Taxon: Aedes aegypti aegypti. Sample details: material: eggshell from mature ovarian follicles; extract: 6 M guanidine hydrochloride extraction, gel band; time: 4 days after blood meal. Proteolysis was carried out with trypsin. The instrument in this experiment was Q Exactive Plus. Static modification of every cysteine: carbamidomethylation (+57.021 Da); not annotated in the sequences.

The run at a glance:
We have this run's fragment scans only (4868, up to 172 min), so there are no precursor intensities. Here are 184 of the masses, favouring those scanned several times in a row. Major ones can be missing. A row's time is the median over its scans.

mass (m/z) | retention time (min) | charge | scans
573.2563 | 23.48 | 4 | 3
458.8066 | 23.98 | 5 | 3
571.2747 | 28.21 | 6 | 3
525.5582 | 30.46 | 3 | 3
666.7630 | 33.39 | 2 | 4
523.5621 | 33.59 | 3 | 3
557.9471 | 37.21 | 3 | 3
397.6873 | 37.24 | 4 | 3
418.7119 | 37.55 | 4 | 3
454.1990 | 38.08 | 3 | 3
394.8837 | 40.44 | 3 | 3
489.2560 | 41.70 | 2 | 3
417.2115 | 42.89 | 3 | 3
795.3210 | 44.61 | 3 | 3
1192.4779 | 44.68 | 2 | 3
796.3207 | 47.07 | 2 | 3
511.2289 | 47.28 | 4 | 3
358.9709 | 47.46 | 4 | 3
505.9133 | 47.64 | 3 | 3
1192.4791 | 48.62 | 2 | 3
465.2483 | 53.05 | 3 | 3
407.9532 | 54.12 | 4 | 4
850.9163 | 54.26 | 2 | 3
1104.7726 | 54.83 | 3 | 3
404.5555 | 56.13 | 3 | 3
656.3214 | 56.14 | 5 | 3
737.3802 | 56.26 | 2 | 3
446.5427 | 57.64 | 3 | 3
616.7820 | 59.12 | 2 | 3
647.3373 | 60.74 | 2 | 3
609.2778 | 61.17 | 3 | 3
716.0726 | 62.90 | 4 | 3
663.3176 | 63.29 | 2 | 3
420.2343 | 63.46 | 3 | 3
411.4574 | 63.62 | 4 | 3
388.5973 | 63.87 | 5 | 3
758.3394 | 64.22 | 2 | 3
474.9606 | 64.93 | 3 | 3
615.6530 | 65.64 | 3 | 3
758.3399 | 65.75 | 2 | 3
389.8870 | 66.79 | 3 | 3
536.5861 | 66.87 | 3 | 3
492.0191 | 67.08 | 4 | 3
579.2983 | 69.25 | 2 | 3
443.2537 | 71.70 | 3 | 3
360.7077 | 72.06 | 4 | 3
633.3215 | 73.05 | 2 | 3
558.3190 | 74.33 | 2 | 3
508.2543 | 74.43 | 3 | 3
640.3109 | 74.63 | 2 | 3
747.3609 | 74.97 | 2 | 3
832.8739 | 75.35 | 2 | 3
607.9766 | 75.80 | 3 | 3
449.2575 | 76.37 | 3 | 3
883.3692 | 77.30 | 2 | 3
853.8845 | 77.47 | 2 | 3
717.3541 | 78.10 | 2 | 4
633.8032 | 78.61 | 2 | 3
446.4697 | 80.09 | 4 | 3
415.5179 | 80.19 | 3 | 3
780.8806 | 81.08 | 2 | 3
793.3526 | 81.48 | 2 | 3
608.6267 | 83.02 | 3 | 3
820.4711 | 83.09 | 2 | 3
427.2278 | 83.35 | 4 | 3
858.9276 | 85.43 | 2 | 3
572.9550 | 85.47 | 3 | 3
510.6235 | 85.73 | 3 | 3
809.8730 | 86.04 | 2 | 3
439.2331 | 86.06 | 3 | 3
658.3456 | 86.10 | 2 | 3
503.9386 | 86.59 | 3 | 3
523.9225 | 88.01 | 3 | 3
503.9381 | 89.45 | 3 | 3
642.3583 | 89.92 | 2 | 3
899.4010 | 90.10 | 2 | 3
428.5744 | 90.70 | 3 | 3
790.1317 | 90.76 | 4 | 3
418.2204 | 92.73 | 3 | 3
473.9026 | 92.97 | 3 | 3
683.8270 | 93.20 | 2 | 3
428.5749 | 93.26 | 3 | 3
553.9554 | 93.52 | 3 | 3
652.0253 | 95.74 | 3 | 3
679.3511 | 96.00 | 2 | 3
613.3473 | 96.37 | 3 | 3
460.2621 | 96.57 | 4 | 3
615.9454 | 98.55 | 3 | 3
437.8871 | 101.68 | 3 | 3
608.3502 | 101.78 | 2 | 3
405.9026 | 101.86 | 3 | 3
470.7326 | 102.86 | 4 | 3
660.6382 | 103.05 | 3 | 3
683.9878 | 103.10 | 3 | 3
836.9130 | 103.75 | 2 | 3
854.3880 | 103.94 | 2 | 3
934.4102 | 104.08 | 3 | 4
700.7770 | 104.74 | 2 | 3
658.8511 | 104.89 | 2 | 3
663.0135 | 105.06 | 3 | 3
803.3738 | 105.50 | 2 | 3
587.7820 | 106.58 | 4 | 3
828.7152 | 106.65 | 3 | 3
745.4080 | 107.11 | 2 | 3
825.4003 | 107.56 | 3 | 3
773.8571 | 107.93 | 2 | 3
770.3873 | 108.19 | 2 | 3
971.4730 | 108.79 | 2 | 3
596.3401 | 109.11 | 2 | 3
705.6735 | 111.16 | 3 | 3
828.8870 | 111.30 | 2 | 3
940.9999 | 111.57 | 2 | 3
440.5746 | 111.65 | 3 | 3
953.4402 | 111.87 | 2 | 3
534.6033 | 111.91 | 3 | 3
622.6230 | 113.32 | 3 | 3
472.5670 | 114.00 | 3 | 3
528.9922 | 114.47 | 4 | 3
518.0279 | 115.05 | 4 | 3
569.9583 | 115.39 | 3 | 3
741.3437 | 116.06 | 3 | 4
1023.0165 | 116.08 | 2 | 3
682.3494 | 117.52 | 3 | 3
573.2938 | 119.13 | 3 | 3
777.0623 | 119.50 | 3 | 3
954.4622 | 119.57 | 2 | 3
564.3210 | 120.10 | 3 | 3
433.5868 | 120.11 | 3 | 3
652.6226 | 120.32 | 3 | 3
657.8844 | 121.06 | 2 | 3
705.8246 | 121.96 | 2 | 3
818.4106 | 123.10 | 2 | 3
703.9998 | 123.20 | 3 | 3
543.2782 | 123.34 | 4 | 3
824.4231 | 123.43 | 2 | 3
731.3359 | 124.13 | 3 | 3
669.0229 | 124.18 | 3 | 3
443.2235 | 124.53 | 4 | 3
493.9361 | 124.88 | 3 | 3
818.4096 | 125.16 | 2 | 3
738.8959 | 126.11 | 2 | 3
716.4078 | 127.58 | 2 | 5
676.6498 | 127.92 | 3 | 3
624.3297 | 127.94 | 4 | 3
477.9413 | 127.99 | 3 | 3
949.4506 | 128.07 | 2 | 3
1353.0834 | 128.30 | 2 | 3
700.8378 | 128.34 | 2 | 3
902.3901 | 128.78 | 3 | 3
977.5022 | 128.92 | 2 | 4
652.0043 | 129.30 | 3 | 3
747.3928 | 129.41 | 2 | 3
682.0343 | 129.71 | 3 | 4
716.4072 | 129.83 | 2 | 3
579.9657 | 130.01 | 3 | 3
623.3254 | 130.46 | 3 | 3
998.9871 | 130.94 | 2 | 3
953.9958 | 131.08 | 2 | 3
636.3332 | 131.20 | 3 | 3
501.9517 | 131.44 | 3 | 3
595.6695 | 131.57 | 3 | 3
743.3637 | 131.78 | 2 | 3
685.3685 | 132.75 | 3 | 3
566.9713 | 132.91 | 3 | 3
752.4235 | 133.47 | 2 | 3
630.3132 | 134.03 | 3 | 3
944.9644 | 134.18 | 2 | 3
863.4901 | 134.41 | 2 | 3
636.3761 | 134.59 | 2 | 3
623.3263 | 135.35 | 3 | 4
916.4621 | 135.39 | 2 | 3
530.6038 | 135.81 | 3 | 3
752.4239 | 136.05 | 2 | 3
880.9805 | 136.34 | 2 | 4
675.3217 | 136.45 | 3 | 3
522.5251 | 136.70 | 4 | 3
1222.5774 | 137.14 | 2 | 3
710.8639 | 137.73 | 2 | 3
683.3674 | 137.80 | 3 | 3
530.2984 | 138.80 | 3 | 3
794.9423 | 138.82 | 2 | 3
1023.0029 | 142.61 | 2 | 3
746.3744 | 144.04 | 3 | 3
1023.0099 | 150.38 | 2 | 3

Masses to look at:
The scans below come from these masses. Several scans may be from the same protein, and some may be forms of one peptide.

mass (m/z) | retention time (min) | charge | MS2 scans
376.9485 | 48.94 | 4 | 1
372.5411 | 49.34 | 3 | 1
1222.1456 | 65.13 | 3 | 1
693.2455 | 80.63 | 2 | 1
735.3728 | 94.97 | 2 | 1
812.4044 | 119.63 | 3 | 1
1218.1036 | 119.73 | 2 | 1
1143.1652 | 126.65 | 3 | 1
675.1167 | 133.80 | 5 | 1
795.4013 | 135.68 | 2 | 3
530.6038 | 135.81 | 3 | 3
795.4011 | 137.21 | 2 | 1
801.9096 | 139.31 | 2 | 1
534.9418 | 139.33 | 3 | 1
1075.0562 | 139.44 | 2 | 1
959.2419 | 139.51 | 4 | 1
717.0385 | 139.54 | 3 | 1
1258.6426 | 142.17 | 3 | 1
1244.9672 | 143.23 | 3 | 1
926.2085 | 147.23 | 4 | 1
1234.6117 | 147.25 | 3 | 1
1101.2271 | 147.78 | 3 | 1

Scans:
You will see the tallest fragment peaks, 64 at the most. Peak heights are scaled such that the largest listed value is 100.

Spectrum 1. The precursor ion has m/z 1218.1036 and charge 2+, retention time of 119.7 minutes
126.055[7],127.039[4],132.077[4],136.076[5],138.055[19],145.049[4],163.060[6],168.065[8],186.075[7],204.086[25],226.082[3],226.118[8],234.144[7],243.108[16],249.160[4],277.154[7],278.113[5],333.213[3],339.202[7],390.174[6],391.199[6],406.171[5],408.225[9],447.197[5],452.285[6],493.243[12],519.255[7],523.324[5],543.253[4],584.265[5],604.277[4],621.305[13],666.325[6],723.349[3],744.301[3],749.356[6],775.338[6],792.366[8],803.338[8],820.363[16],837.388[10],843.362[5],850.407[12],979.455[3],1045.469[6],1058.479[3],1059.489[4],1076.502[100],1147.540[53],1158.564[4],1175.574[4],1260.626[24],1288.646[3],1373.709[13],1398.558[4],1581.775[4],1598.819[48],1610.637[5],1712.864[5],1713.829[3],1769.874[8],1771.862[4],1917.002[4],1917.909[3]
Call: LYNQFGNPQLLAPETQQCVSK
Reliability: 99%
What each peak is: 136.08: imm. Y | 226.12: internal-PQ | 234.14: y2 | 243.11: internal-NQ | 249.16: a2 | 277.15: b2 | 278.11: internal-YN | 333.21: y3 | 339.20: internal-PQL | 390.17: internal-NQF | 391.20: b3 | 406.17: internal-YNQ | 447.20: internal-NQFG | 452.29: internal-PQLL | 493.24: y4 | 519.26: b4 | 523.32: internal-PQLLA | 584.27: internal-PETQQ | 604.28: y5-17 | 621.31: y5 | 666.33: b5 | 723.35: b6 | 744.30: internal-PETQQC | 749.36: y6 | 820.36: b7-17 | 837.39: b7 | 850.41: y7 | 979.46: y8 | 1045.47: b9-17 | 1076.50: y9 | 1147.54: y10 | 1158.56: b10-17 | 1175.57: b10 | 1260.63: y11 | 1373.71: y12 | 1598.82: y14 | 1712.86: y15 | 1769.87: y16

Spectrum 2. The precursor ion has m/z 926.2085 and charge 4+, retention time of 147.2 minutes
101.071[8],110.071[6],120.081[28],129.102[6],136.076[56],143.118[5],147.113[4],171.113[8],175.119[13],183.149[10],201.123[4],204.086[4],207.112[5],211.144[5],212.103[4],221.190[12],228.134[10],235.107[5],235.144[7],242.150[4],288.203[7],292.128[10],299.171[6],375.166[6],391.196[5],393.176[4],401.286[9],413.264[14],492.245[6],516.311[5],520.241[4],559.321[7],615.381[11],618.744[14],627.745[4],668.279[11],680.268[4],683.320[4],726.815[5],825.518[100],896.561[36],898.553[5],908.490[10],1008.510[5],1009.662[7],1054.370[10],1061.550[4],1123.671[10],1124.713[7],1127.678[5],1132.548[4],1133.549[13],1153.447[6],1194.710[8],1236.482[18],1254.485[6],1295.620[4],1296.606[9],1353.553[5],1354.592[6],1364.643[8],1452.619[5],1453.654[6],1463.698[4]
Call: VAADYCGSDDVTVVYQTYVQCLANLAPIVDLIR
Reliability: 99%
What each peak is: 101.07: imm. Q | 136.08: imm. Y | 143.12: a2 | 171.11: b2 | 175.12: y1 | 183.15: internal-PI-28 | 201.12: internal-VT | 211.14: internal-PI | 228.13: internal-VQ | 242.15: b3 | 288.20: y2 | 292.13: internal-YQ | 299.17: internal-LAN | 375.17: internal-YQT-18 | 391.20: internal-VYQ | 393.18: internal-YQT | 401.29: y3 | 413.26: y7^2 | 492.25: a5 | 516.31: y4 | 520.24: b5 | 615.38: y5 | 680.27: b6 | 825.52: y7 | 896.56: y8 | 1054.37: b10 | 1123.67: y10 | 1153.45: b11 | 1194.71: y11 | 1236.48: b12-18 | 1254.49: b12 | 1353.55: b13 | 1452.62: b14

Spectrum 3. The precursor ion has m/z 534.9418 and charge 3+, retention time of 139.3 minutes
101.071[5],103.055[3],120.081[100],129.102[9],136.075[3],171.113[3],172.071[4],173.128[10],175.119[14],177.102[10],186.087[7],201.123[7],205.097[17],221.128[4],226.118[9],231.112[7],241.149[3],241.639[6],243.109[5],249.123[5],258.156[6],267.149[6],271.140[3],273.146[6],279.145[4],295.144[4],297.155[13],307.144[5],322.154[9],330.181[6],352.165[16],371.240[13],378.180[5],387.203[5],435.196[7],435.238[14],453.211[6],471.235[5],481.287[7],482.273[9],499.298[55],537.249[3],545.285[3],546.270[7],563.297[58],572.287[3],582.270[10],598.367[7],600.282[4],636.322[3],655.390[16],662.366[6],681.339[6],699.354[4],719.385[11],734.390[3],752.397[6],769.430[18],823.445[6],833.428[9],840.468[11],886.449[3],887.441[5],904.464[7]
Call: FGFFTVANGVQLM(+15.99)R
Reliability: 99%
What each peak is: 101.07: imm. Q | 120.08: imm. F | 171.11: internal-VA | 172.07: internal-NG | 173.13: internal-TV-28 | 175.12: y1 | 177.10: a2 | 186.09: internal-AN | 201.12: internal-TV | 205.10: b2 | 221.13: internal-FT-28 | 231.11: internal-FT-18 | 243.11: internal-ANG | 249.12: internal-FT | 258.16: y2-64 | 267.15: internal-FF-28 | 271.14: internal-NGV | 295.14: internal-FF | 322.15: y2 | 352.17: b3 | 371.24: y3-64 | 435.24: y3 | 453.21: internal-GFFT | 499.30: y4-64 | 545.29: y4-18 | 546.27: y4-17 | 563.30: y4 | 572.29: a5 | 582.27: b5-18 | 598.37: y5-64 | 600.28: b5 | 655.39: y6-64 | 662.37: y5 | 681.34: b6-18 | 699.35: b6 | 719.39: y6 | 769.43: y7-64 | 833.43: y7 | 840.47: y8-64 | 887.44: y8-17 | 904.46: y8

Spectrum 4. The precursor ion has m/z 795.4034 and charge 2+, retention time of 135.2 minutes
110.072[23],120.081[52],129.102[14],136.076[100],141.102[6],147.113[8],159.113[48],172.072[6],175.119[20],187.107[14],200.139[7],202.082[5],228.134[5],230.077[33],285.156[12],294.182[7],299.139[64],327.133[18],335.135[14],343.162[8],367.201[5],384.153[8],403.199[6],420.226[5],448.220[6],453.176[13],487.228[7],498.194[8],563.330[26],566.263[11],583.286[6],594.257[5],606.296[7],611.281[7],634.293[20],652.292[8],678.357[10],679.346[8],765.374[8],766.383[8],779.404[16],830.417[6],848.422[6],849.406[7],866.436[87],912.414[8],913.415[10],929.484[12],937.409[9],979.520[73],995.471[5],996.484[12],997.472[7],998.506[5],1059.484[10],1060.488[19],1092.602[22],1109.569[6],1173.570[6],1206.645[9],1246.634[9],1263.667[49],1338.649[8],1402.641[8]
Call: YYGNLLSTDQFLR
Reliability: 99%
What each peak is: 120.08: imm. F | 136.08: imm. Y | 172.07: internal-GN | 175.12: y1 | 200.14: internal-NL-28 | 228.13: internal-NL | 285.16: internal-GNL | 299.14: a2 | 327.13: b2 | 335.14: internal-YGN | 384.15: b3 | 448.22: internal-YGNL | 498.19: b4 | 563.33: y4 | 583.29: a5 | 594.26: b5-17 | 611.28: b5 | 678.36: y5 | 779.40: y6 | 848.42: y7-18 | 849.41: y7-17 | 866.44: y7 | 979.52: y8 | 1092.60: y9 | 1206.65: y10 | 1246.63: y11-17 | 1263.67: y11

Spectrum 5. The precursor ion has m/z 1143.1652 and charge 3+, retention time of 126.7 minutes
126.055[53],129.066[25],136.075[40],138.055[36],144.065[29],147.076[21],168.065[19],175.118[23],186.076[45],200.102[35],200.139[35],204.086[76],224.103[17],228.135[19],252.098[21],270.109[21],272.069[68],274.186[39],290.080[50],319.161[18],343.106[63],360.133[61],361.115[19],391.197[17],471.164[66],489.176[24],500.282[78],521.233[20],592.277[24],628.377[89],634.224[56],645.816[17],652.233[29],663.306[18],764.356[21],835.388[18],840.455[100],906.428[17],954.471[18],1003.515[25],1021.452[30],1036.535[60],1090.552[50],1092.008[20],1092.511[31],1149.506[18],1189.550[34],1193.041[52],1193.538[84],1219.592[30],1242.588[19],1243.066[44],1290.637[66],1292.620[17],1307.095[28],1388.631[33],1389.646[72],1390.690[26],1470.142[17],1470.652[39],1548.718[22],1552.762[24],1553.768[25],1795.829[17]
Call: ECAQYYEVSDCDLNQYVAESYPDKPEVR
Reliability: 99%
What each peak is: 136.08: imm. Y | 175.12: y1 | 200.10: internal-AQ | 200.14: internal-LN-28 | 228.14: internal-LN | 272.07: b2-18 | 274.19: y2 | 290.08: b2 | 343.11: b3-18 | 360.13: internal-CAQ | 361.12: b3 | 391.20: internal-QYV | 471.16: b4-18 | 489.18: b4 | 500.28: y4 | 628.38: y5 | 634.22: b5-18 | 645.82: y11^2 | 652.23: b5 | 840.46: y7 | 954.47: y16^2 | 1003.52: y8 | 1090.55: y9 | 1092.01: y18^2 | 1092.51: y18^2 iso1 | 1149.51: y19^2 | 1193.04: y20^2 | 1193.54: y20^2 iso1 | 1219.59: y10 | 1242.59: y21^2 | 1290.64: y11 | 1307.10: y22^2 | 1388.63: y23^2 | 1470.14: y24^2 | 1470.65: y24^2 iso1 | 1552.76: y13 | 1553.77: y13 iso1

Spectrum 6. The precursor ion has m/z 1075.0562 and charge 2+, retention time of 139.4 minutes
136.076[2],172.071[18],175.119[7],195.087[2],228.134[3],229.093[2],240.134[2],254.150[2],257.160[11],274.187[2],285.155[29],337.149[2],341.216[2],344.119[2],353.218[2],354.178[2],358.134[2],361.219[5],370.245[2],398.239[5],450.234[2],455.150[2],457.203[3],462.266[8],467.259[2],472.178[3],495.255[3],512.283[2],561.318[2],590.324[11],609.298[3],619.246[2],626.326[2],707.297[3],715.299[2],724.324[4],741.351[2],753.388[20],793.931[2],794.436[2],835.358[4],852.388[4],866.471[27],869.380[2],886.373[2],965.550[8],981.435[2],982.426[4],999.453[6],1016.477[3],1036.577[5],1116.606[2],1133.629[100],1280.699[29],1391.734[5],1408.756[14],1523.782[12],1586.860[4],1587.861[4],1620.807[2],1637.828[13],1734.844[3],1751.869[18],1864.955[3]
Call: GNILNNDQFPAVLYQTSVR
Reliability: 99%
What each peak is: 136.08: imm. Y | 172.07: b2 | 175.12: y1 | 228.13: internal-NI | 229.09: internal-NN | 257.16: a3 | 274.19: y2 | 285.16: b3 | 341.22: internal-NIL | 344.12: internal-NND | 358.13: internal-NDQ | 361.22: y3 | 370.25: a4 | 398.24: b4 | 457.20: internal-LNND | 462.27: y4 | 472.18: internal-NNDQ | 495.26: b5-17 | 512.28: b5 | 590.32: y5 | 609.30: b6-17 | 626.33: b6 | 724.32: b7-17 | 741.35: b7 | 753.39: y6 | 852.39: b8-17 | 866.47: y7 | 999.45: b9-17 | 1016.48: b9 | 1036.58: y9 | 1116.61: y10-17 | 1133.63: y10 | 1280.70: y11 | 1391.73: y12-17 | 1408.76: y12 | 1523.78: y13 | 1620.81: y14-17 | 1637.83: y14 | 1734.84: y15-17 | 1751.87: y15 | 1864.96: y16

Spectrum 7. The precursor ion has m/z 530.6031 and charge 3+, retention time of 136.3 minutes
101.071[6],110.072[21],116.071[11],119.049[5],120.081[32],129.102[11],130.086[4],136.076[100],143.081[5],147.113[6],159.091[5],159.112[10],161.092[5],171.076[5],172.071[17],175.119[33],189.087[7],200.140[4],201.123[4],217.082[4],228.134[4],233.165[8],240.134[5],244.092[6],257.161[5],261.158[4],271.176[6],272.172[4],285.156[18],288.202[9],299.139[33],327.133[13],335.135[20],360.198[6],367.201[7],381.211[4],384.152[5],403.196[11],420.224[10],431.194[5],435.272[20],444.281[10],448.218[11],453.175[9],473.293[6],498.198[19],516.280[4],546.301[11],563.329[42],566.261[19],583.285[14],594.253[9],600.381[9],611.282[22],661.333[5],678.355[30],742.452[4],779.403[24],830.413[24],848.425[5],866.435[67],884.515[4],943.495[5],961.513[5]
The same neutral mass as scan 4, in a different charge state. Shared peaks include scan 4's b3, b4, b5, y1, y4, y5, y6 and y7.
Call: YYGNLLSTDQFLR
Reliability: 99%
What each peak is: 101.07: imm. Q | 120.08: imm. F | 136.08: imm. Y | 161.09: internal-ST-28 | 171.08: internal-ST-18 | 172.07: internal-GN | 175.12: y1 | 189.09: internal-ST | 200.14: internal-NL-28 | 201.12: internal-LS | 217.08: internal-TD | 228.13: internal-NL | 233.17: internal-FL-28 | 244.09: internal-DQ | 261.16: internal-FL | 271.18: y2-17 | 285.16: internal-GNL | 288.20: y2 | 299.14: a2 | 327.13: b2 | 335.14: internal-YGN | 384.15: b3 | 435.27: y3 | 448.22: internal-YGNL | 498.20: b4 | 546.30: y4-17 | 563.33: y4 | 583.29: a5 | 594.25: b5-17 | 611.28: b5 | 661.33: y5-17 | 678.36: y5 | 779.40: y6 | 848.43: y7-18 | 866.44: y7 | 961.51: y8-18

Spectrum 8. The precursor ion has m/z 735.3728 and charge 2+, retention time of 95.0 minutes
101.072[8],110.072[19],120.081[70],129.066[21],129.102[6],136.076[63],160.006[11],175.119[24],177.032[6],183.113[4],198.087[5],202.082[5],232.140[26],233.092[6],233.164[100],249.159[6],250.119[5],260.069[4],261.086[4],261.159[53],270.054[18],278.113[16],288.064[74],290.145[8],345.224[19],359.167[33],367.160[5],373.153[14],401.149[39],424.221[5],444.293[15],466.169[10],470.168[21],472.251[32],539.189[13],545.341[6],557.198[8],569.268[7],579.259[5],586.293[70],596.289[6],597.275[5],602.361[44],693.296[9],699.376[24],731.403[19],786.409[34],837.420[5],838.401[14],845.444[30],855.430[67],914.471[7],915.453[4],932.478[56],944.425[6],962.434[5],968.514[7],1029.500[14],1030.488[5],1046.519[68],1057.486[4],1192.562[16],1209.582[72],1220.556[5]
Call: FLYNSNEGTVLGR
Reliability: 99%
What each peak is: 120.08: imm. F | 136.08: imm. Y | 175.12: y1 | 202.08: internal-NS | 232.14: y2 | 233.16: a2 | 250.12: internal-YN-28 | 261.16: b2 | 278.11: internal-YN | 345.22: y3 | 424.22: b3 | 444.29: y4 | 545.34: y5 | 596.29: y11-18^2 | 602.36: y6 | 731.40: y7 | 845.44: y8 | 914.47: y9-18 | 915.45: y9-17 | 932.48: y9 | 1029.50: y10-17 | 1046.52: y10 | 1192.56: y11-17 | 1209.58: y11

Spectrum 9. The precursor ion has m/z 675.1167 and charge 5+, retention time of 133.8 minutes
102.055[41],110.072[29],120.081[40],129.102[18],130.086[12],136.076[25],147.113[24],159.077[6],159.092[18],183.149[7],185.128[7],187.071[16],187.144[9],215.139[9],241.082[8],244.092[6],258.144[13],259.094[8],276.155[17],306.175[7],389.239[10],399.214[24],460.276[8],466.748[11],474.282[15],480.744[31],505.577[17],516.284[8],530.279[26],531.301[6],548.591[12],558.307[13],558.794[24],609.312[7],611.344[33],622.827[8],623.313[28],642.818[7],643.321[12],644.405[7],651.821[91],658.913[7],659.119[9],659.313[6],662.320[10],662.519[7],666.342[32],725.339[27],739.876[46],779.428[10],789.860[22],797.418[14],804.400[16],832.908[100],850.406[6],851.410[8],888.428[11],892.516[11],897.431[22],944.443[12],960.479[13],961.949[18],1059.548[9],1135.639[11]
Call: RAFVHWYVGEGM(+15.99)EEGEFSEAREDLAALEK
Reliability: 99%
What each peak is: 102.06: imm. E | 110.07: imm. H | 120.08: imm. F | 129.10: y1-18 | 130.09: y1-17 | 136.08: imm. Y | 147.11: y1 | 159.08: internal-GE-28 | 159.09: imm. W | 185.13: internal-LA | 187.07: internal-GE | 241.08: internal-EE-18 | 244.09: internal-GEG | 258.14: y2-18 | 259.09: internal-EE | 276.16: y2 | 306.18: b5^2 | 389.24: y3 | 399.21: b6^2 | 460.28: y4 | 474.28: b4 | 480.74: b7^2 | 530.28: b8^2 | 558.31: y10^2 | 558.79: b9^2 | 611.34: b5 | 622.83: y11^2 | 623.31: b10^2 | 642.82: b11-18^2 | 643.32: b11-18^2 iso1 | 651.82: b11^2 | 662.32: precursor-64^5 | 662.52: precursor-64^5 iso1 | 666.34: y12^2 | 725.34: b12^2 | 739.88: y13^2 | 789.86: b13^2 | 797.42: b6 | 804.40: y14^2 | 832.91: y15^2 | 888.43: y16-18^2 | 897.43: y16^2 | 960.48: b7 | 961.95: y17^2 | 1059.55: b8

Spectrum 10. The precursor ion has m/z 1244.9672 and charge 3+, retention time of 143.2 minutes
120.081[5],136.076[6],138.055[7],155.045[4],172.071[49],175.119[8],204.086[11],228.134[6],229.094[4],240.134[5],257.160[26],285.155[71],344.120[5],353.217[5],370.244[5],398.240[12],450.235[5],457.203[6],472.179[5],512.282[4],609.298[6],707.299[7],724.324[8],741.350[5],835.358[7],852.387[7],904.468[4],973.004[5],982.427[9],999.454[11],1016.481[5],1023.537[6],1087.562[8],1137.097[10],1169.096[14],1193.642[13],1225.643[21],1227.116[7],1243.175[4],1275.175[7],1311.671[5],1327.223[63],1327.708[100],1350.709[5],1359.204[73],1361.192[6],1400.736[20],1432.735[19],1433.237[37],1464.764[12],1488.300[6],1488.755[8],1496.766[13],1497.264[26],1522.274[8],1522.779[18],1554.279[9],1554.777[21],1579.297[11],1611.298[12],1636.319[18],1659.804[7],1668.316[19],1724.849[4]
Relative to scan 6, the neutral mass is about 1583.78 Da heavier. Recurring here: that scan's b2, b3, b4, b5, b7, b9 and y1.
Call: GNILNNDQFPAVLYQTSVRFGFFTVANGVQLM(+15.99)R
Reliability: 99%
What each peak is: 120.08: imm. F | 136.08: imm. Y | 155.05: b2-17 | 172.07: b2 | 175.12: y1 | 228.13: internal-NI | 229.09: internal-NN | 257.16: a3 | 285.16: b3 | 344.12: internal-NND | 370.24: a4 | 398.24: b4 | 457.20: internal-LNND | 472.18: internal-NNDQ | 512.28: b5 | 609.30: b6-17 | 724.32: b7-17 | 741.35: b7 | 852.39: b8-17 | 904.47: y8 | 973.00: y17^2 | 999.45: b9-17 | 1016.48: b9 | 1023.54: y18^2 | 1087.56: y19^2 | 1137.10: y20-64^2 | 1169.10: y20^2 | 1193.64: y21-64^2 | 1225.64: y21^2 | 1243.18: y22-64^2 | 1275.18: y22^2 | 1350.71: y24-17^2 | 1359.20: y24^2 | 1432.74: y25^2 | 1433.24: y25^2 iso1 | 1496.77: y26^2 | 1497.26: y26^2 iso1 | 1554.28: y27^2 | 1554.78: y27^2 iso1 | 1611.30: y28^2 | 1659.80: y29-17^2 | 1668.32: y29^2 | 1724.85: y30^2

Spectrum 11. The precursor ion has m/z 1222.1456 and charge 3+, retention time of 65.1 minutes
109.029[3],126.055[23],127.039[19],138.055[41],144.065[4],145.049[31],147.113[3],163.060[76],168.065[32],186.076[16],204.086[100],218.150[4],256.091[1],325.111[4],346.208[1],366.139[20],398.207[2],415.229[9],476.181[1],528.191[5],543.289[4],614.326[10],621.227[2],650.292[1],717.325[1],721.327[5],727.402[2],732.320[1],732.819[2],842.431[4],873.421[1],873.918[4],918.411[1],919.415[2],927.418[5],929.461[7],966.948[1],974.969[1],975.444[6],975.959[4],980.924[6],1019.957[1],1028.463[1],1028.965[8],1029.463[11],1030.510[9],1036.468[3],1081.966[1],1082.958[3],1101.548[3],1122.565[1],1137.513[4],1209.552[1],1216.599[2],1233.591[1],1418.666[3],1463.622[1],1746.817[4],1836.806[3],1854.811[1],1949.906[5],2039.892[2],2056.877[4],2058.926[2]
Call: unassigned

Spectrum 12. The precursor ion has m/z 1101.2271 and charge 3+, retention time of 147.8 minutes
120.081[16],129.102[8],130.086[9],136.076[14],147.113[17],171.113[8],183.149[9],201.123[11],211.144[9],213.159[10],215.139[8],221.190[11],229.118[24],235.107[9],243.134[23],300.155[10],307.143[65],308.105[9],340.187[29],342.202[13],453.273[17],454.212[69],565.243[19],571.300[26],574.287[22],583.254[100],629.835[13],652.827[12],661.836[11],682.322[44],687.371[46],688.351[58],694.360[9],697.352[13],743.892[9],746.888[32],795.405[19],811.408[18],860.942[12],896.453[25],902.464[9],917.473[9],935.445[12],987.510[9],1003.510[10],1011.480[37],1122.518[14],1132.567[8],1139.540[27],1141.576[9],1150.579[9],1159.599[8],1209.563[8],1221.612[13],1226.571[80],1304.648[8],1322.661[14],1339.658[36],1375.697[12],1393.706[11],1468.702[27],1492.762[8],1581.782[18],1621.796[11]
Call: YAPLEISQTFATAVEVLELSQDTLVEFCK
Reliability: 99%
What each peak is: 120.08: imm. F | 129.10: y1-18 | 130.09: y1-17 | 136.08: imm. Y | 147.11: y1 | 171.11: internal-AV | 183.15: internal-PL-28 | 201.12: internal-IS | 211.14: internal-PL | 213.16: internal-VL | 215.14: internal-TL | 229.12: internal-VE | 235.11: b2 | 243.13: internal-LE | 300.16: internal-AVE | 307.14: y2 | 308.11: internal-FC | 340.19: internal-PLE | 342.20: internal-EVL | 453.27: internal-PLEI | 454.21: y3 | 565.24: y4-18 | 574.29: b5 | 583.25: y4 | 682.32: y5 | 687.37: b6 | 795.41: y6 | 896.45: y7 | 902.46: b8 | 1003.51: b9 | 1011.48: y8 | 1122.52: y9-17 | 1132.57: b10-18 | 1139.54: y9 | 1141.58: y20-17^2 | 1150.58: b10 | 1221.61: b11 | 1226.57: y10 | 1304.65: b12-18 | 1322.66: b12 | 1339.66: y11 | 1375.70: b13-18 | 1393.71: b13 | 1468.70: y12 | 1492.76: b14 | 1581.78: y13 | 1621.80: b15

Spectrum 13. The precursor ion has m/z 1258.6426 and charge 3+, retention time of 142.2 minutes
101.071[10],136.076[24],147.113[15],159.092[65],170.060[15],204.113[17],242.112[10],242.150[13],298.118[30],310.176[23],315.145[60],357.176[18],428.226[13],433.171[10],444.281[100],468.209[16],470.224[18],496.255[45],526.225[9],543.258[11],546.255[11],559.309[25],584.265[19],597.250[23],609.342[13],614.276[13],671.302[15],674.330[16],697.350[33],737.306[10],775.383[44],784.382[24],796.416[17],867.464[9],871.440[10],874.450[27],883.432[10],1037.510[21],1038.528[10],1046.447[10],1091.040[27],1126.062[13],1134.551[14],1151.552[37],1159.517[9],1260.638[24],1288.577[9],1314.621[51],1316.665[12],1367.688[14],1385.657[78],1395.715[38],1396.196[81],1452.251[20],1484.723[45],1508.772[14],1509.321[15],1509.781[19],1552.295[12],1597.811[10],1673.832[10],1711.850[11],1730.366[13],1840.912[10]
Call: WQLDQSLIGTNPGLGFRPLPSEDNVESTLIWYK
Reliability: 90%
What each peak is: 101.07: imm. Q | 136.08: imm. Y | 147.11: y1 | 159.09: imm. W | 298.12: b2-17 | 310.18: y2 | 315.15: b2 | 357.18: internal-QLD | 428.23: b3 | 496.26: y3 | 526.23: b4-17 | 543.26: b4 | 609.34: y4 | 671.30: b5 | 871.44: b7 | 1126.06: y19^2 | 1316.67: y23^2 | 1367.69: y11 | 1395.72: y25^2 | 1452.25: y26^2 | 1508.77: y27^2 | 1552.30: y28^2 | 1673.83: y30^2 | 1730.37: y31^2

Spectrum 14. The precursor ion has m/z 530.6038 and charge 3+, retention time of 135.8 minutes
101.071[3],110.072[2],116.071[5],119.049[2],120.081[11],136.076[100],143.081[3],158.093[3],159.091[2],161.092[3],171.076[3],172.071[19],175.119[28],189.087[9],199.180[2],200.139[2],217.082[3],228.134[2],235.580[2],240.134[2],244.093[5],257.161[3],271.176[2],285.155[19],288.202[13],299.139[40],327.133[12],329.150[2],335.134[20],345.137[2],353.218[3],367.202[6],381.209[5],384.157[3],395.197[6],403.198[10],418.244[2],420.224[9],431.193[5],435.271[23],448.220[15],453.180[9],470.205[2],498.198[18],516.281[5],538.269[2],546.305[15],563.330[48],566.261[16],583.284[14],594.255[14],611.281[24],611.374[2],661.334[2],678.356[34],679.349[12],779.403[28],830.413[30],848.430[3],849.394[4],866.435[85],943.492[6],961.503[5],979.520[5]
The same precursor as scan 7. Shared peaks include that scan's b5, y1, y2, y3, y4, y5, y6 and y7.
Call: YYGNLLSTDQFLR
Reliability: 99%
What each peak is: 101.07: imm. Q | 120.08: imm. F | 136.08: imm. Y | 158.09: y1-17 | 161.09: internal-ST-28 | 171.08: internal-ST-18 | 172.07: internal-GN | 175.12: y1 | 189.09: internal-ST | 200.14: internal-NL-28 | 217.08: internal-TD | 228.13: internal-NL | 244.09: internal-DQ | 271.18: y2-17 | 285.16: internal-GNL | 288.20: y2 | 299.14: a2 | 327.13: b2 | 335.13: internal-YGN | 345.14: internal-TDQ | 384.16: b3 | 418.24: y3-17 | 435.27: y3 | 448.22: internal-YGNL | 470.21: a4 | 498.20: b4 | 546.31: y4-17 | 563.33: y4 | 583.28: a5 | 594.26: b5-17 | 611.28: b5 | 661.33: y5-17 | 678.36: y5 | 779.40: y6 | 848.43: y7-18 | 866.44: y7 | 961.50: y8-18 | 979.52: y8

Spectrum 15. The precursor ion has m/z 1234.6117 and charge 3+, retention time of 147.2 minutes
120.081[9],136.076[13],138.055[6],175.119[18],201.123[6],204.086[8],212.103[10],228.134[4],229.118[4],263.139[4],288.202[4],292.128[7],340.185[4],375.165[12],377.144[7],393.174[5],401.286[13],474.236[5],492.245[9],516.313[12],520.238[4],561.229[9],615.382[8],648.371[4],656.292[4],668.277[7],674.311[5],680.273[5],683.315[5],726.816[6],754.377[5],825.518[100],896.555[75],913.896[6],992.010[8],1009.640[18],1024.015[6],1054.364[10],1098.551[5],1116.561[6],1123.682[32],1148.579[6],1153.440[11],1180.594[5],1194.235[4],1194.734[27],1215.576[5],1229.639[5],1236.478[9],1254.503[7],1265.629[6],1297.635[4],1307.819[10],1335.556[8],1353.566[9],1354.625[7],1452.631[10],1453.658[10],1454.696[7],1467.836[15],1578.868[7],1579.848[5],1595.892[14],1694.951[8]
Same neutral mass as scan 2, in a different charge state and at about the same time. Recurring here: that scan's y1, y2, y3, y4, y5, y7, y8 and y10.
Call: VAADYCGSDDVTVVYQTYVQCLANLAPIVDLIR
Reliability: 99%
What each peak is: 136.08: imm. Y | 175.12: y1 | 201.12: internal-VT | 228.13: internal-VQ | 229.12: internal-DL | 263.14: internal-VY | 288.20: y2 | 292.13: internal-YQ | 375.17: internal-YQT-18 | 393.17: internal-YQT | 401.29: y3 | 492.25: a5 | 516.31: y4 | 520.24: b5 | 615.38: y5 | 680.27: b6 | 825.52: y7 | 896.56: y8 | 1009.64: y9 | 1123.68: y10 | 1153.44: b11 | 1236.48: b12-18 | 1254.50: b12 | 1335.56: b13-18 | 1353.57: b13 | 1452.63: b14 | 1467.84: y13 | 1578.87: y14-17 | 1595.89: y14 | 1694.95: y15

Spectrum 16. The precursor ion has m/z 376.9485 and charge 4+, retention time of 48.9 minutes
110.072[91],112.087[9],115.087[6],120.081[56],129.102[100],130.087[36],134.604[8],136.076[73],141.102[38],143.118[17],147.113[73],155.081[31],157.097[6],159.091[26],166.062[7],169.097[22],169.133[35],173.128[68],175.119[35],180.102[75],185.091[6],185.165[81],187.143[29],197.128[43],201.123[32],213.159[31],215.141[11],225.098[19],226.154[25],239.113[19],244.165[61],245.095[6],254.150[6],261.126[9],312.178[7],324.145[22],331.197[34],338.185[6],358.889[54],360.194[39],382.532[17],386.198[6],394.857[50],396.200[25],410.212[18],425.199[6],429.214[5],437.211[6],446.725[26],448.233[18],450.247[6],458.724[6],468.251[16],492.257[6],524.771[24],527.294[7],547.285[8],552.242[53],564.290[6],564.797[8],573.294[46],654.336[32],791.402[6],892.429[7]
Call: VIM(+15.99)PGVTHWHSPK
Reliability: 99%
What each peak is: 110.07: imm. H | 129.10: y1-18 | 130.09: y1-17 | 147.11: y1 | 157.10: y3-18^2 | 159.09: imm. W | 185.17: a2 | 213.16: b2 | 226.15: y2-18 | 244.17: y2 | 254.15: internal-PGV | 331.20: y3 | 360.19: b3 | 382.53: y10^3 | 396.20: y6^2 | 446.73: y7^2 | 450.25: y4-18 | 468.25: y4 | 492.26: internal-PGVTH | 524.77: y9^2 | 564.29: y10-18^2 | 564.80: y10-18^2 iso1 | 573.29: y10^2 | 654.34: y5 | 791.40: y6 | 892.43: y7

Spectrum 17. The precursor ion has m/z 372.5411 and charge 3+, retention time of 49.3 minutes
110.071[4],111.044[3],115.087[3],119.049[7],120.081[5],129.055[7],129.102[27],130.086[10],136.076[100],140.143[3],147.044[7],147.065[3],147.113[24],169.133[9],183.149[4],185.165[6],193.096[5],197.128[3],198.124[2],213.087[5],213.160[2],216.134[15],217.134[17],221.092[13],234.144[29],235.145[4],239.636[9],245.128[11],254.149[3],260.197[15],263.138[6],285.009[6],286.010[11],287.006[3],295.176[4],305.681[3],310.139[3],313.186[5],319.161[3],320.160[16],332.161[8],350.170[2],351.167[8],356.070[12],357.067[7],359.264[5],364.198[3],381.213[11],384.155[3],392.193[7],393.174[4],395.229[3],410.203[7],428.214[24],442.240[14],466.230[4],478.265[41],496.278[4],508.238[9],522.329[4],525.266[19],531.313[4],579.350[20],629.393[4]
Call: SKPDPIPFSK
Reliability: 99%
What each peak is: 120.08: imm. F | 129.10: y1-18 | 130.09: y1-17 | 147.11: y1 | 198.12: b2-18 | 216.13: b2 | 234.14: y2 | 239.64: y4^2 | 263.14: b5^2 | 295.18: b3-18 | 310.14: internal-PDP | 313.19: b3 | 332.16: internal-PFS | 381.21: y3 | 410.20: b4-18 | 428.21: b4 | 478.27: y4 | 508.24: b5-17 | 525.27: b5

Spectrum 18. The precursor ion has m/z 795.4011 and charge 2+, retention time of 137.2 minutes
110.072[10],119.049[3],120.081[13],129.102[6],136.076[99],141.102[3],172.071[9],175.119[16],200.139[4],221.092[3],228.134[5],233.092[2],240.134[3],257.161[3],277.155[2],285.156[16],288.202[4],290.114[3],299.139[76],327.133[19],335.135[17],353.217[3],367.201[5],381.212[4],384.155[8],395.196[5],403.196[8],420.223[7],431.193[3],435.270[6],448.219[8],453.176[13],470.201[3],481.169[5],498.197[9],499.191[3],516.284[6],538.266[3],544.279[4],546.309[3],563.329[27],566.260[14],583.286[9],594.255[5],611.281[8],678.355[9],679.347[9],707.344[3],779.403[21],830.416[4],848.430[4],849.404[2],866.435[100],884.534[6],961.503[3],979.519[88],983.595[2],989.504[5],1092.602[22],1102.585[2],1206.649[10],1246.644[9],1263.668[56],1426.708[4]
Same neutral mass as scan 7, at another charge. Recurring here: that scan's b5, y1, y2, y3, y4, y5, y6 and y7.
Call: YYGNLLSTDQFLR
Reliability: 99%
What each peak is: 120.08: imm. F | 136.08: imm. Y | 172.07: internal-GN | 175.12: y1 | 200.14: internal-NL-28 | 221.09: internal-YG | 228.13: internal-NL | 285.16: internal-GNL | 288.20: y2 | 299.14: a2 | 327.13: b2 | 335.14: internal-YGN | 384.16: b3 | 435.27: y3 | 448.22: internal-YGNL | 470.20: a4 | 481.17: b4-17 | 498.20: b4 | 563.33: y4 | 583.29: a5 | 594.26: b5-17 | 611.28: b5 | 678.36: y5 | 707.34: b6-17 | 779.40: y6 | 848.43: y7-18 | 849.40: y7-17 | 866.44: y7 | 961.50: y8-18 | 979.52: y8 | 1092.60: y9 | 1206.65: y10 | 1246.64: y11-17 | 1263.67: y11

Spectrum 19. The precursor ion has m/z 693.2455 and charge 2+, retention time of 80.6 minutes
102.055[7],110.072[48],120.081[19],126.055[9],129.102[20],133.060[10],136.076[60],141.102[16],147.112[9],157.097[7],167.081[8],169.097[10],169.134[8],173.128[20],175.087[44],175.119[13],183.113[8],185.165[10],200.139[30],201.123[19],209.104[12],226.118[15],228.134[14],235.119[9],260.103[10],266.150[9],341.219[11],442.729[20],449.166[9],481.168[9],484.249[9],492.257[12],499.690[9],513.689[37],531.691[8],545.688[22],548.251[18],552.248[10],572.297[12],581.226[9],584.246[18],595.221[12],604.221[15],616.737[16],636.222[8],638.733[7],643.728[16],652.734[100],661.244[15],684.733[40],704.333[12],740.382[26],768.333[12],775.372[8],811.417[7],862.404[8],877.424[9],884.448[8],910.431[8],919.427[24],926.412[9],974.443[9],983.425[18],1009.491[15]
Call: not identified

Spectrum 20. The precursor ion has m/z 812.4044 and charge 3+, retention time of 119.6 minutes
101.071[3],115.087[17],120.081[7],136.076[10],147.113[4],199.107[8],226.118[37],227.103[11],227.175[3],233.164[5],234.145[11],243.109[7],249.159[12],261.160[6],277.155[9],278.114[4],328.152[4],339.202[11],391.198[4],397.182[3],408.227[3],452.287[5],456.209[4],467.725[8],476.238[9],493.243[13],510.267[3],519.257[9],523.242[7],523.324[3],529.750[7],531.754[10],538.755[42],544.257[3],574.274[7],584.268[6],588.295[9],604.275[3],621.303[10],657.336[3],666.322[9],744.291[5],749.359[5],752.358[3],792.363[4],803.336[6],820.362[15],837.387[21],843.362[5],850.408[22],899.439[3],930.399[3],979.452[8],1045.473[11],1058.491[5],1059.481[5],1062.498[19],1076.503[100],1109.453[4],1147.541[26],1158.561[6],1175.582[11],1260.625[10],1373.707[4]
The same neutral mass as scan 1, in a different charge state and at about the same time. The peaks in common include scan 1's y5, y6, y7, y8, y9, y10, y11 and y12.
Call: LYNQFGNPQLLAPETQQCVSK
Reliability: 99%
What each peak is: 101.07: imm. Q | 120.08: imm. F | 136.08: imm. Y | 147.11: y1 | 199.11: internal-PE-28 | 226.12: internal-PQ | 227.10: internal-PE | 227.18: internal-LL | 234.15: y2 | 243.11: internal-NQ | 249.16: a2 | 277.16: b2 | 278.11: internal-YN | 328.15: internal-PET | 339.20: internal-PQL | 391.20: b3 | 397.18: internal-GNPQ | 452.29: internal-PQLL | 456.21: internal-PETQ | 493.24: y4 | 519.26: b4 | 523.32: internal-PQLLA | 529.75: y9-18^2 | 538.76: y9^2 | 574.27: y10^2 | 584.27: internal-PETQQ | 604.28: y5-17 | 621.30: y5 | 666.32: b5 | 749.36: y6 | 820.36: b7-17 | 837.39: b7 | 850.41: y7 | 979.45: y8 | 1045.47: b9-17 | 1058.49: y9-18 | 1059.48: y9-17 | 1062.50: b9 | 1076.50: y9 | 1147.54: y10 | 1158.56: b10-17 | 1175.58: b10 | 1260.63: y11 | 1373.71: y12

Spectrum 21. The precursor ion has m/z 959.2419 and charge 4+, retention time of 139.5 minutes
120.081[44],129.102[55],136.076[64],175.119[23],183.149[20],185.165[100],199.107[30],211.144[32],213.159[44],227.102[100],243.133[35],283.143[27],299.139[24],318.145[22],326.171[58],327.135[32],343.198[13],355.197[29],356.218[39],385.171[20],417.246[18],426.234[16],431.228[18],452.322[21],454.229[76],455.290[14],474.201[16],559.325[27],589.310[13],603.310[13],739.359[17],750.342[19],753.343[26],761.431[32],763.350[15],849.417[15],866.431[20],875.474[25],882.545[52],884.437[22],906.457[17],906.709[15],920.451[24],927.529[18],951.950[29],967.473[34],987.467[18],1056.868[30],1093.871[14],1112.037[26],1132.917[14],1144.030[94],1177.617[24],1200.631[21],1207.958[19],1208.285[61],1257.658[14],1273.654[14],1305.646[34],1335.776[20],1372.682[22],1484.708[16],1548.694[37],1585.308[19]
Call: VLPEVQPGYLKPLIPSEAPEKPESWEAVM(+15.99)ADIER
Reliability: 90%
What each peak is: 136.08: imm. Y | 175.12: y1 | 185.17: a2 | 213.16: b2 | 318.15: internal-PGY | 326.17: internal-PEV | 355.20: internal-PEK | 385.17: internal-PSEA | 417.25: y3 | 426.23: internal-APEK | 431.23: internal-PGYL | 452.32: internal-LKPL | 454.23: internal-PEVQ | 474.20: internal-SWEA | 559.33: internal-PGYLK | 603.31: y5 | 750.34: y6 | 849.42: y7 | 920.45: y8 | 951.95: y16^2 | 987.47: y17^2 | 1056.87: y28^3 | 1112.04: y20-64^2 | 1144.03: y20^2 | 1177.62: b32^3 | 1305.65: y23^2 | 1484.71: y13-64 | 1548.69: y13

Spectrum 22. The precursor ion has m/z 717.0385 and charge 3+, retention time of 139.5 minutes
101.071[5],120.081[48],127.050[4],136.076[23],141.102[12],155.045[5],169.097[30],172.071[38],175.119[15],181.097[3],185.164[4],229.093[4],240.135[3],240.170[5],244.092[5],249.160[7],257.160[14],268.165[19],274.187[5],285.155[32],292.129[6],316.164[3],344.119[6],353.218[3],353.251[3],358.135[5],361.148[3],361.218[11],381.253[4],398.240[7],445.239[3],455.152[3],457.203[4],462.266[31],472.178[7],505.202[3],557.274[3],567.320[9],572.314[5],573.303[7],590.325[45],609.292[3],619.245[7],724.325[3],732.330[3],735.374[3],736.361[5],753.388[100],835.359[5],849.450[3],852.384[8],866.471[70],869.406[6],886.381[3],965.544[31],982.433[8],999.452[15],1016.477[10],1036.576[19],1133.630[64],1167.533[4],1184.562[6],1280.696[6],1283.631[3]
The same neutral mass as scan 6, at another charge and at about the same time. Shared peaks include scan 6's y3, y4, y5, y6, y7, y9, y10 and y11.
Call: GNILNNDQFPAVLYQTSVR
Reliability: 99%
What each peak is: 101.07: imm. Q | 120.08: imm. F | 136.08: imm. Y | 141.10: internal-PA-28 | 155.05: b2-17 | 169.10: internal-PA | 172.07: b2 | 175.12: y1 | 229.09: internal-NN | 244.09: internal-DQ | 257.16: a3 | 268.17: internal-PAV | 274.19: y2 | 285.16: b3 | 292.13: internal-YQ | 316.16: internal-FPA | 344.12: internal-NND | 358.14: internal-NDQ | 361.22: y3 | 398.24: b4 | 445.24: y4-17 | 457.20: internal-LNND | 462.27: y4 | 472.18: internal-NNDQ | 505.20: internal-NDQF | 567.32: y10^2 | 572.31: y5-18 | 573.30: y5-17 | 590.33: y5 | 609.29: b6-17 | 724.33: b7-17 | 735.37: y6-18 | 736.36: y6-17 | 753.39: y6 | 849.45: y7-17 | 852.38: b8-17 | 866.47: y7 | 869.41: b8 | 965.54: y8 | 999.45: b9-17 | 1016.48: b9 | 1036.58: y9 | 1133.63: y10 | 1167.53: b11-17 | 1184.56: b11 | 1280.70: y11 | 1283.63: b12

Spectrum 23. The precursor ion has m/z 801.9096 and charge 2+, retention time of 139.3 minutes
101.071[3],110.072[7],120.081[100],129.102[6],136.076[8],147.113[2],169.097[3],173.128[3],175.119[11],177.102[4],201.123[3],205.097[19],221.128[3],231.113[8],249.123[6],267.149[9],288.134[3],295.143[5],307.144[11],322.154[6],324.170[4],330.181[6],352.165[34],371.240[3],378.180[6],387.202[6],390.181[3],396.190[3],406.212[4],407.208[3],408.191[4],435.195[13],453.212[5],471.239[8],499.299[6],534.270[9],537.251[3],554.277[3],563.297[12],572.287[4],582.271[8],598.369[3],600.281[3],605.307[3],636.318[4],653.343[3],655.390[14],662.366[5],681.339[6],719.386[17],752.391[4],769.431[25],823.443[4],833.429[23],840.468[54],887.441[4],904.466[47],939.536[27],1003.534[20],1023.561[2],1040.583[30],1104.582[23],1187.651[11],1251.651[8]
The same neutral mass as scan 3, at another charge and at about the same time. Shared peaks include that scan's b5, y1, y2, y4, y5, y6, y7 and y8.
Call: FGFFTVANGVQLM(+15.99)R
Reliability: 99%
What each peak is: 101.07: imm. Q | 120.08: imm. F | 173.13: internal-TV-28 | 175.12: y1 | 177.10: a2 | 201.12: internal-TV | 205.10: b2 | 221.13: internal-FT-28 | 231.11: internal-FT-18 | 249.12: internal-FT | 267.15: internal-FF-28 | 295.14: internal-FF | 322.15: y2 | 324.17: a3 | 352.17: b3 | 371.24: y3-64 | 378.18: internal-FFT-18 | 396.19: internal-FFT | 453.21: internal-GFFT | 499.30: y4-64 | 563.30: y4 | 572.29: a5 | 582.27: b5-18 | 598.37: y5-64 | 600.28: b5 | 655.39: y6-64 | 662.37: y5 | 681.34: b6-18 | 719.39: y6 | 769.43: y7-64 | 833.43: y7 | 840.47: y8-64 | 887.44: y8-17 | 904.47: y8 | 939.54: y9-64 | 1003.53: y9 | 1040.58: y10-64 | 1104.58: y10 | 1187.65: y11-64 | 1251.65: y11

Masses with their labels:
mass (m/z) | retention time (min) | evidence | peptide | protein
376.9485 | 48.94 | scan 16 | VIM(+15.99)PGVTHWHSPK | Aromatic-L-amino-acid decarboxylase (A0A6I8TPU4)
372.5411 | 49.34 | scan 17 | SKPDPIPFSK | AAEL010145-PC (A0A1S4FPU8)
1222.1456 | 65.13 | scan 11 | unknown | -
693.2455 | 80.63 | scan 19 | unknown | -
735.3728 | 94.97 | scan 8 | FLYNSNEGTVLGR | AAEL010145-PC (A0A1S4FPU8)
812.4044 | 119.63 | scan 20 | LYNQFGNPQLLAPETQQCVSK | Uncharacterized protein (A0A6I8U7W3)
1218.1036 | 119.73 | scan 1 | LYNQFGNPQLLAPETQQCVSK | Uncharacterized protein (A0A6I8U7W3)
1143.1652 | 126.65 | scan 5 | ECAQYYEVSDCDLNQYVAESYPDKPEVR | Uncharacterized protein (A0A6I8U7W3)
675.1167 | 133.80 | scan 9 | RAFVHWYVGEGM(+15.99)EEGEFSEAREDLAALEK | Tubulin alpha chain (Q175I7)
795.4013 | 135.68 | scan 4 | YYGNLLSTDQFLR | Uncharacterized protein (A0A6I8U7W3)
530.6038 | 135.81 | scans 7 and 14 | YYGNLLSTDQFLR | Uncharacterized protein (A0A6I8U7W3)
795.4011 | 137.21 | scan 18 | YYGNLLSTDQFLR | Uncharacterized protein (A0A6I8U7W3)
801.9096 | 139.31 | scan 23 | FGFFTVANGVQLM(+15.99)R | Uncharacterized protein (A0A6I8U7W3)
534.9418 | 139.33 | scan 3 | FGFFTVANGVQLM(+15.99)R | Uncharacterized protein (A0A6I8U7W3)
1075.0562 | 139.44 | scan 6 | GNILNNDQFPAVLYQTSVR | Uncharacterized protein (A0A6I8U7W3)
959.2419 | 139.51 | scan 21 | VLPEVQPGYLKPLIPSEAPEKPESWEAVM(+15.99)ADIER | Aromatic-L-amino-acid decarboxylase (A0A6I8TPU4)
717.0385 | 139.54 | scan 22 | GNILNNDQFPAVLYQTSVR | Uncharacterized protein (A0A6I8U7W3)
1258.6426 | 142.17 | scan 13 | WQLDQSLIGTNPGLGFRPLPSEDNVESTLIWYK | AAEL010145-PC (A0A1S4FPU8)
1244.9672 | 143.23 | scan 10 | GNILNNDQFPAVLYQTSVRFGFFTVANGVQLM(+15.99)R | Uncharacterized protein (A0A6I8U7W3)
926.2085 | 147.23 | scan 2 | VAADYCGSDDVTVVYQTYVQCLANLAPIVDLIR | Uncharacterized protein (A0A6I8U7W3)
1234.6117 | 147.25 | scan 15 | VAADYCGSDDVTVVYQTYVQCLANLAPIVDLIR | Uncharacterized protein (A0A6I8U7W3)
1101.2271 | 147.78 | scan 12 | YAPLEISQTFATAVEVLELSQDTLVEFCK | Uncharacterized protein (A0A6I8U7W3)

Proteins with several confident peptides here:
- Scans 1, 2, 3, 4, 5, 6, 7, 10, 12, 14, 15, 18, 20, 22 and 23: 8 peptides of Uncharacterized protein (110675228, A0A6I8U7W3). These scans cover residues 35-62 and 133-261 of its 287 residues.
- Scans 8, 13 and 17: 3 peptides of AAEL010145-PC (AaeL_AAEL010145, A0A1S4FPU8). These scans cover residues 24-46 and 87-119 of its 326 residues.
- Scans 16 and 21: 2 peptides of Aromatic-L-amino-acid decarboxylase (5563940, A0A6I8TPU4). These scans cover residues 42-88 of its 490 residues.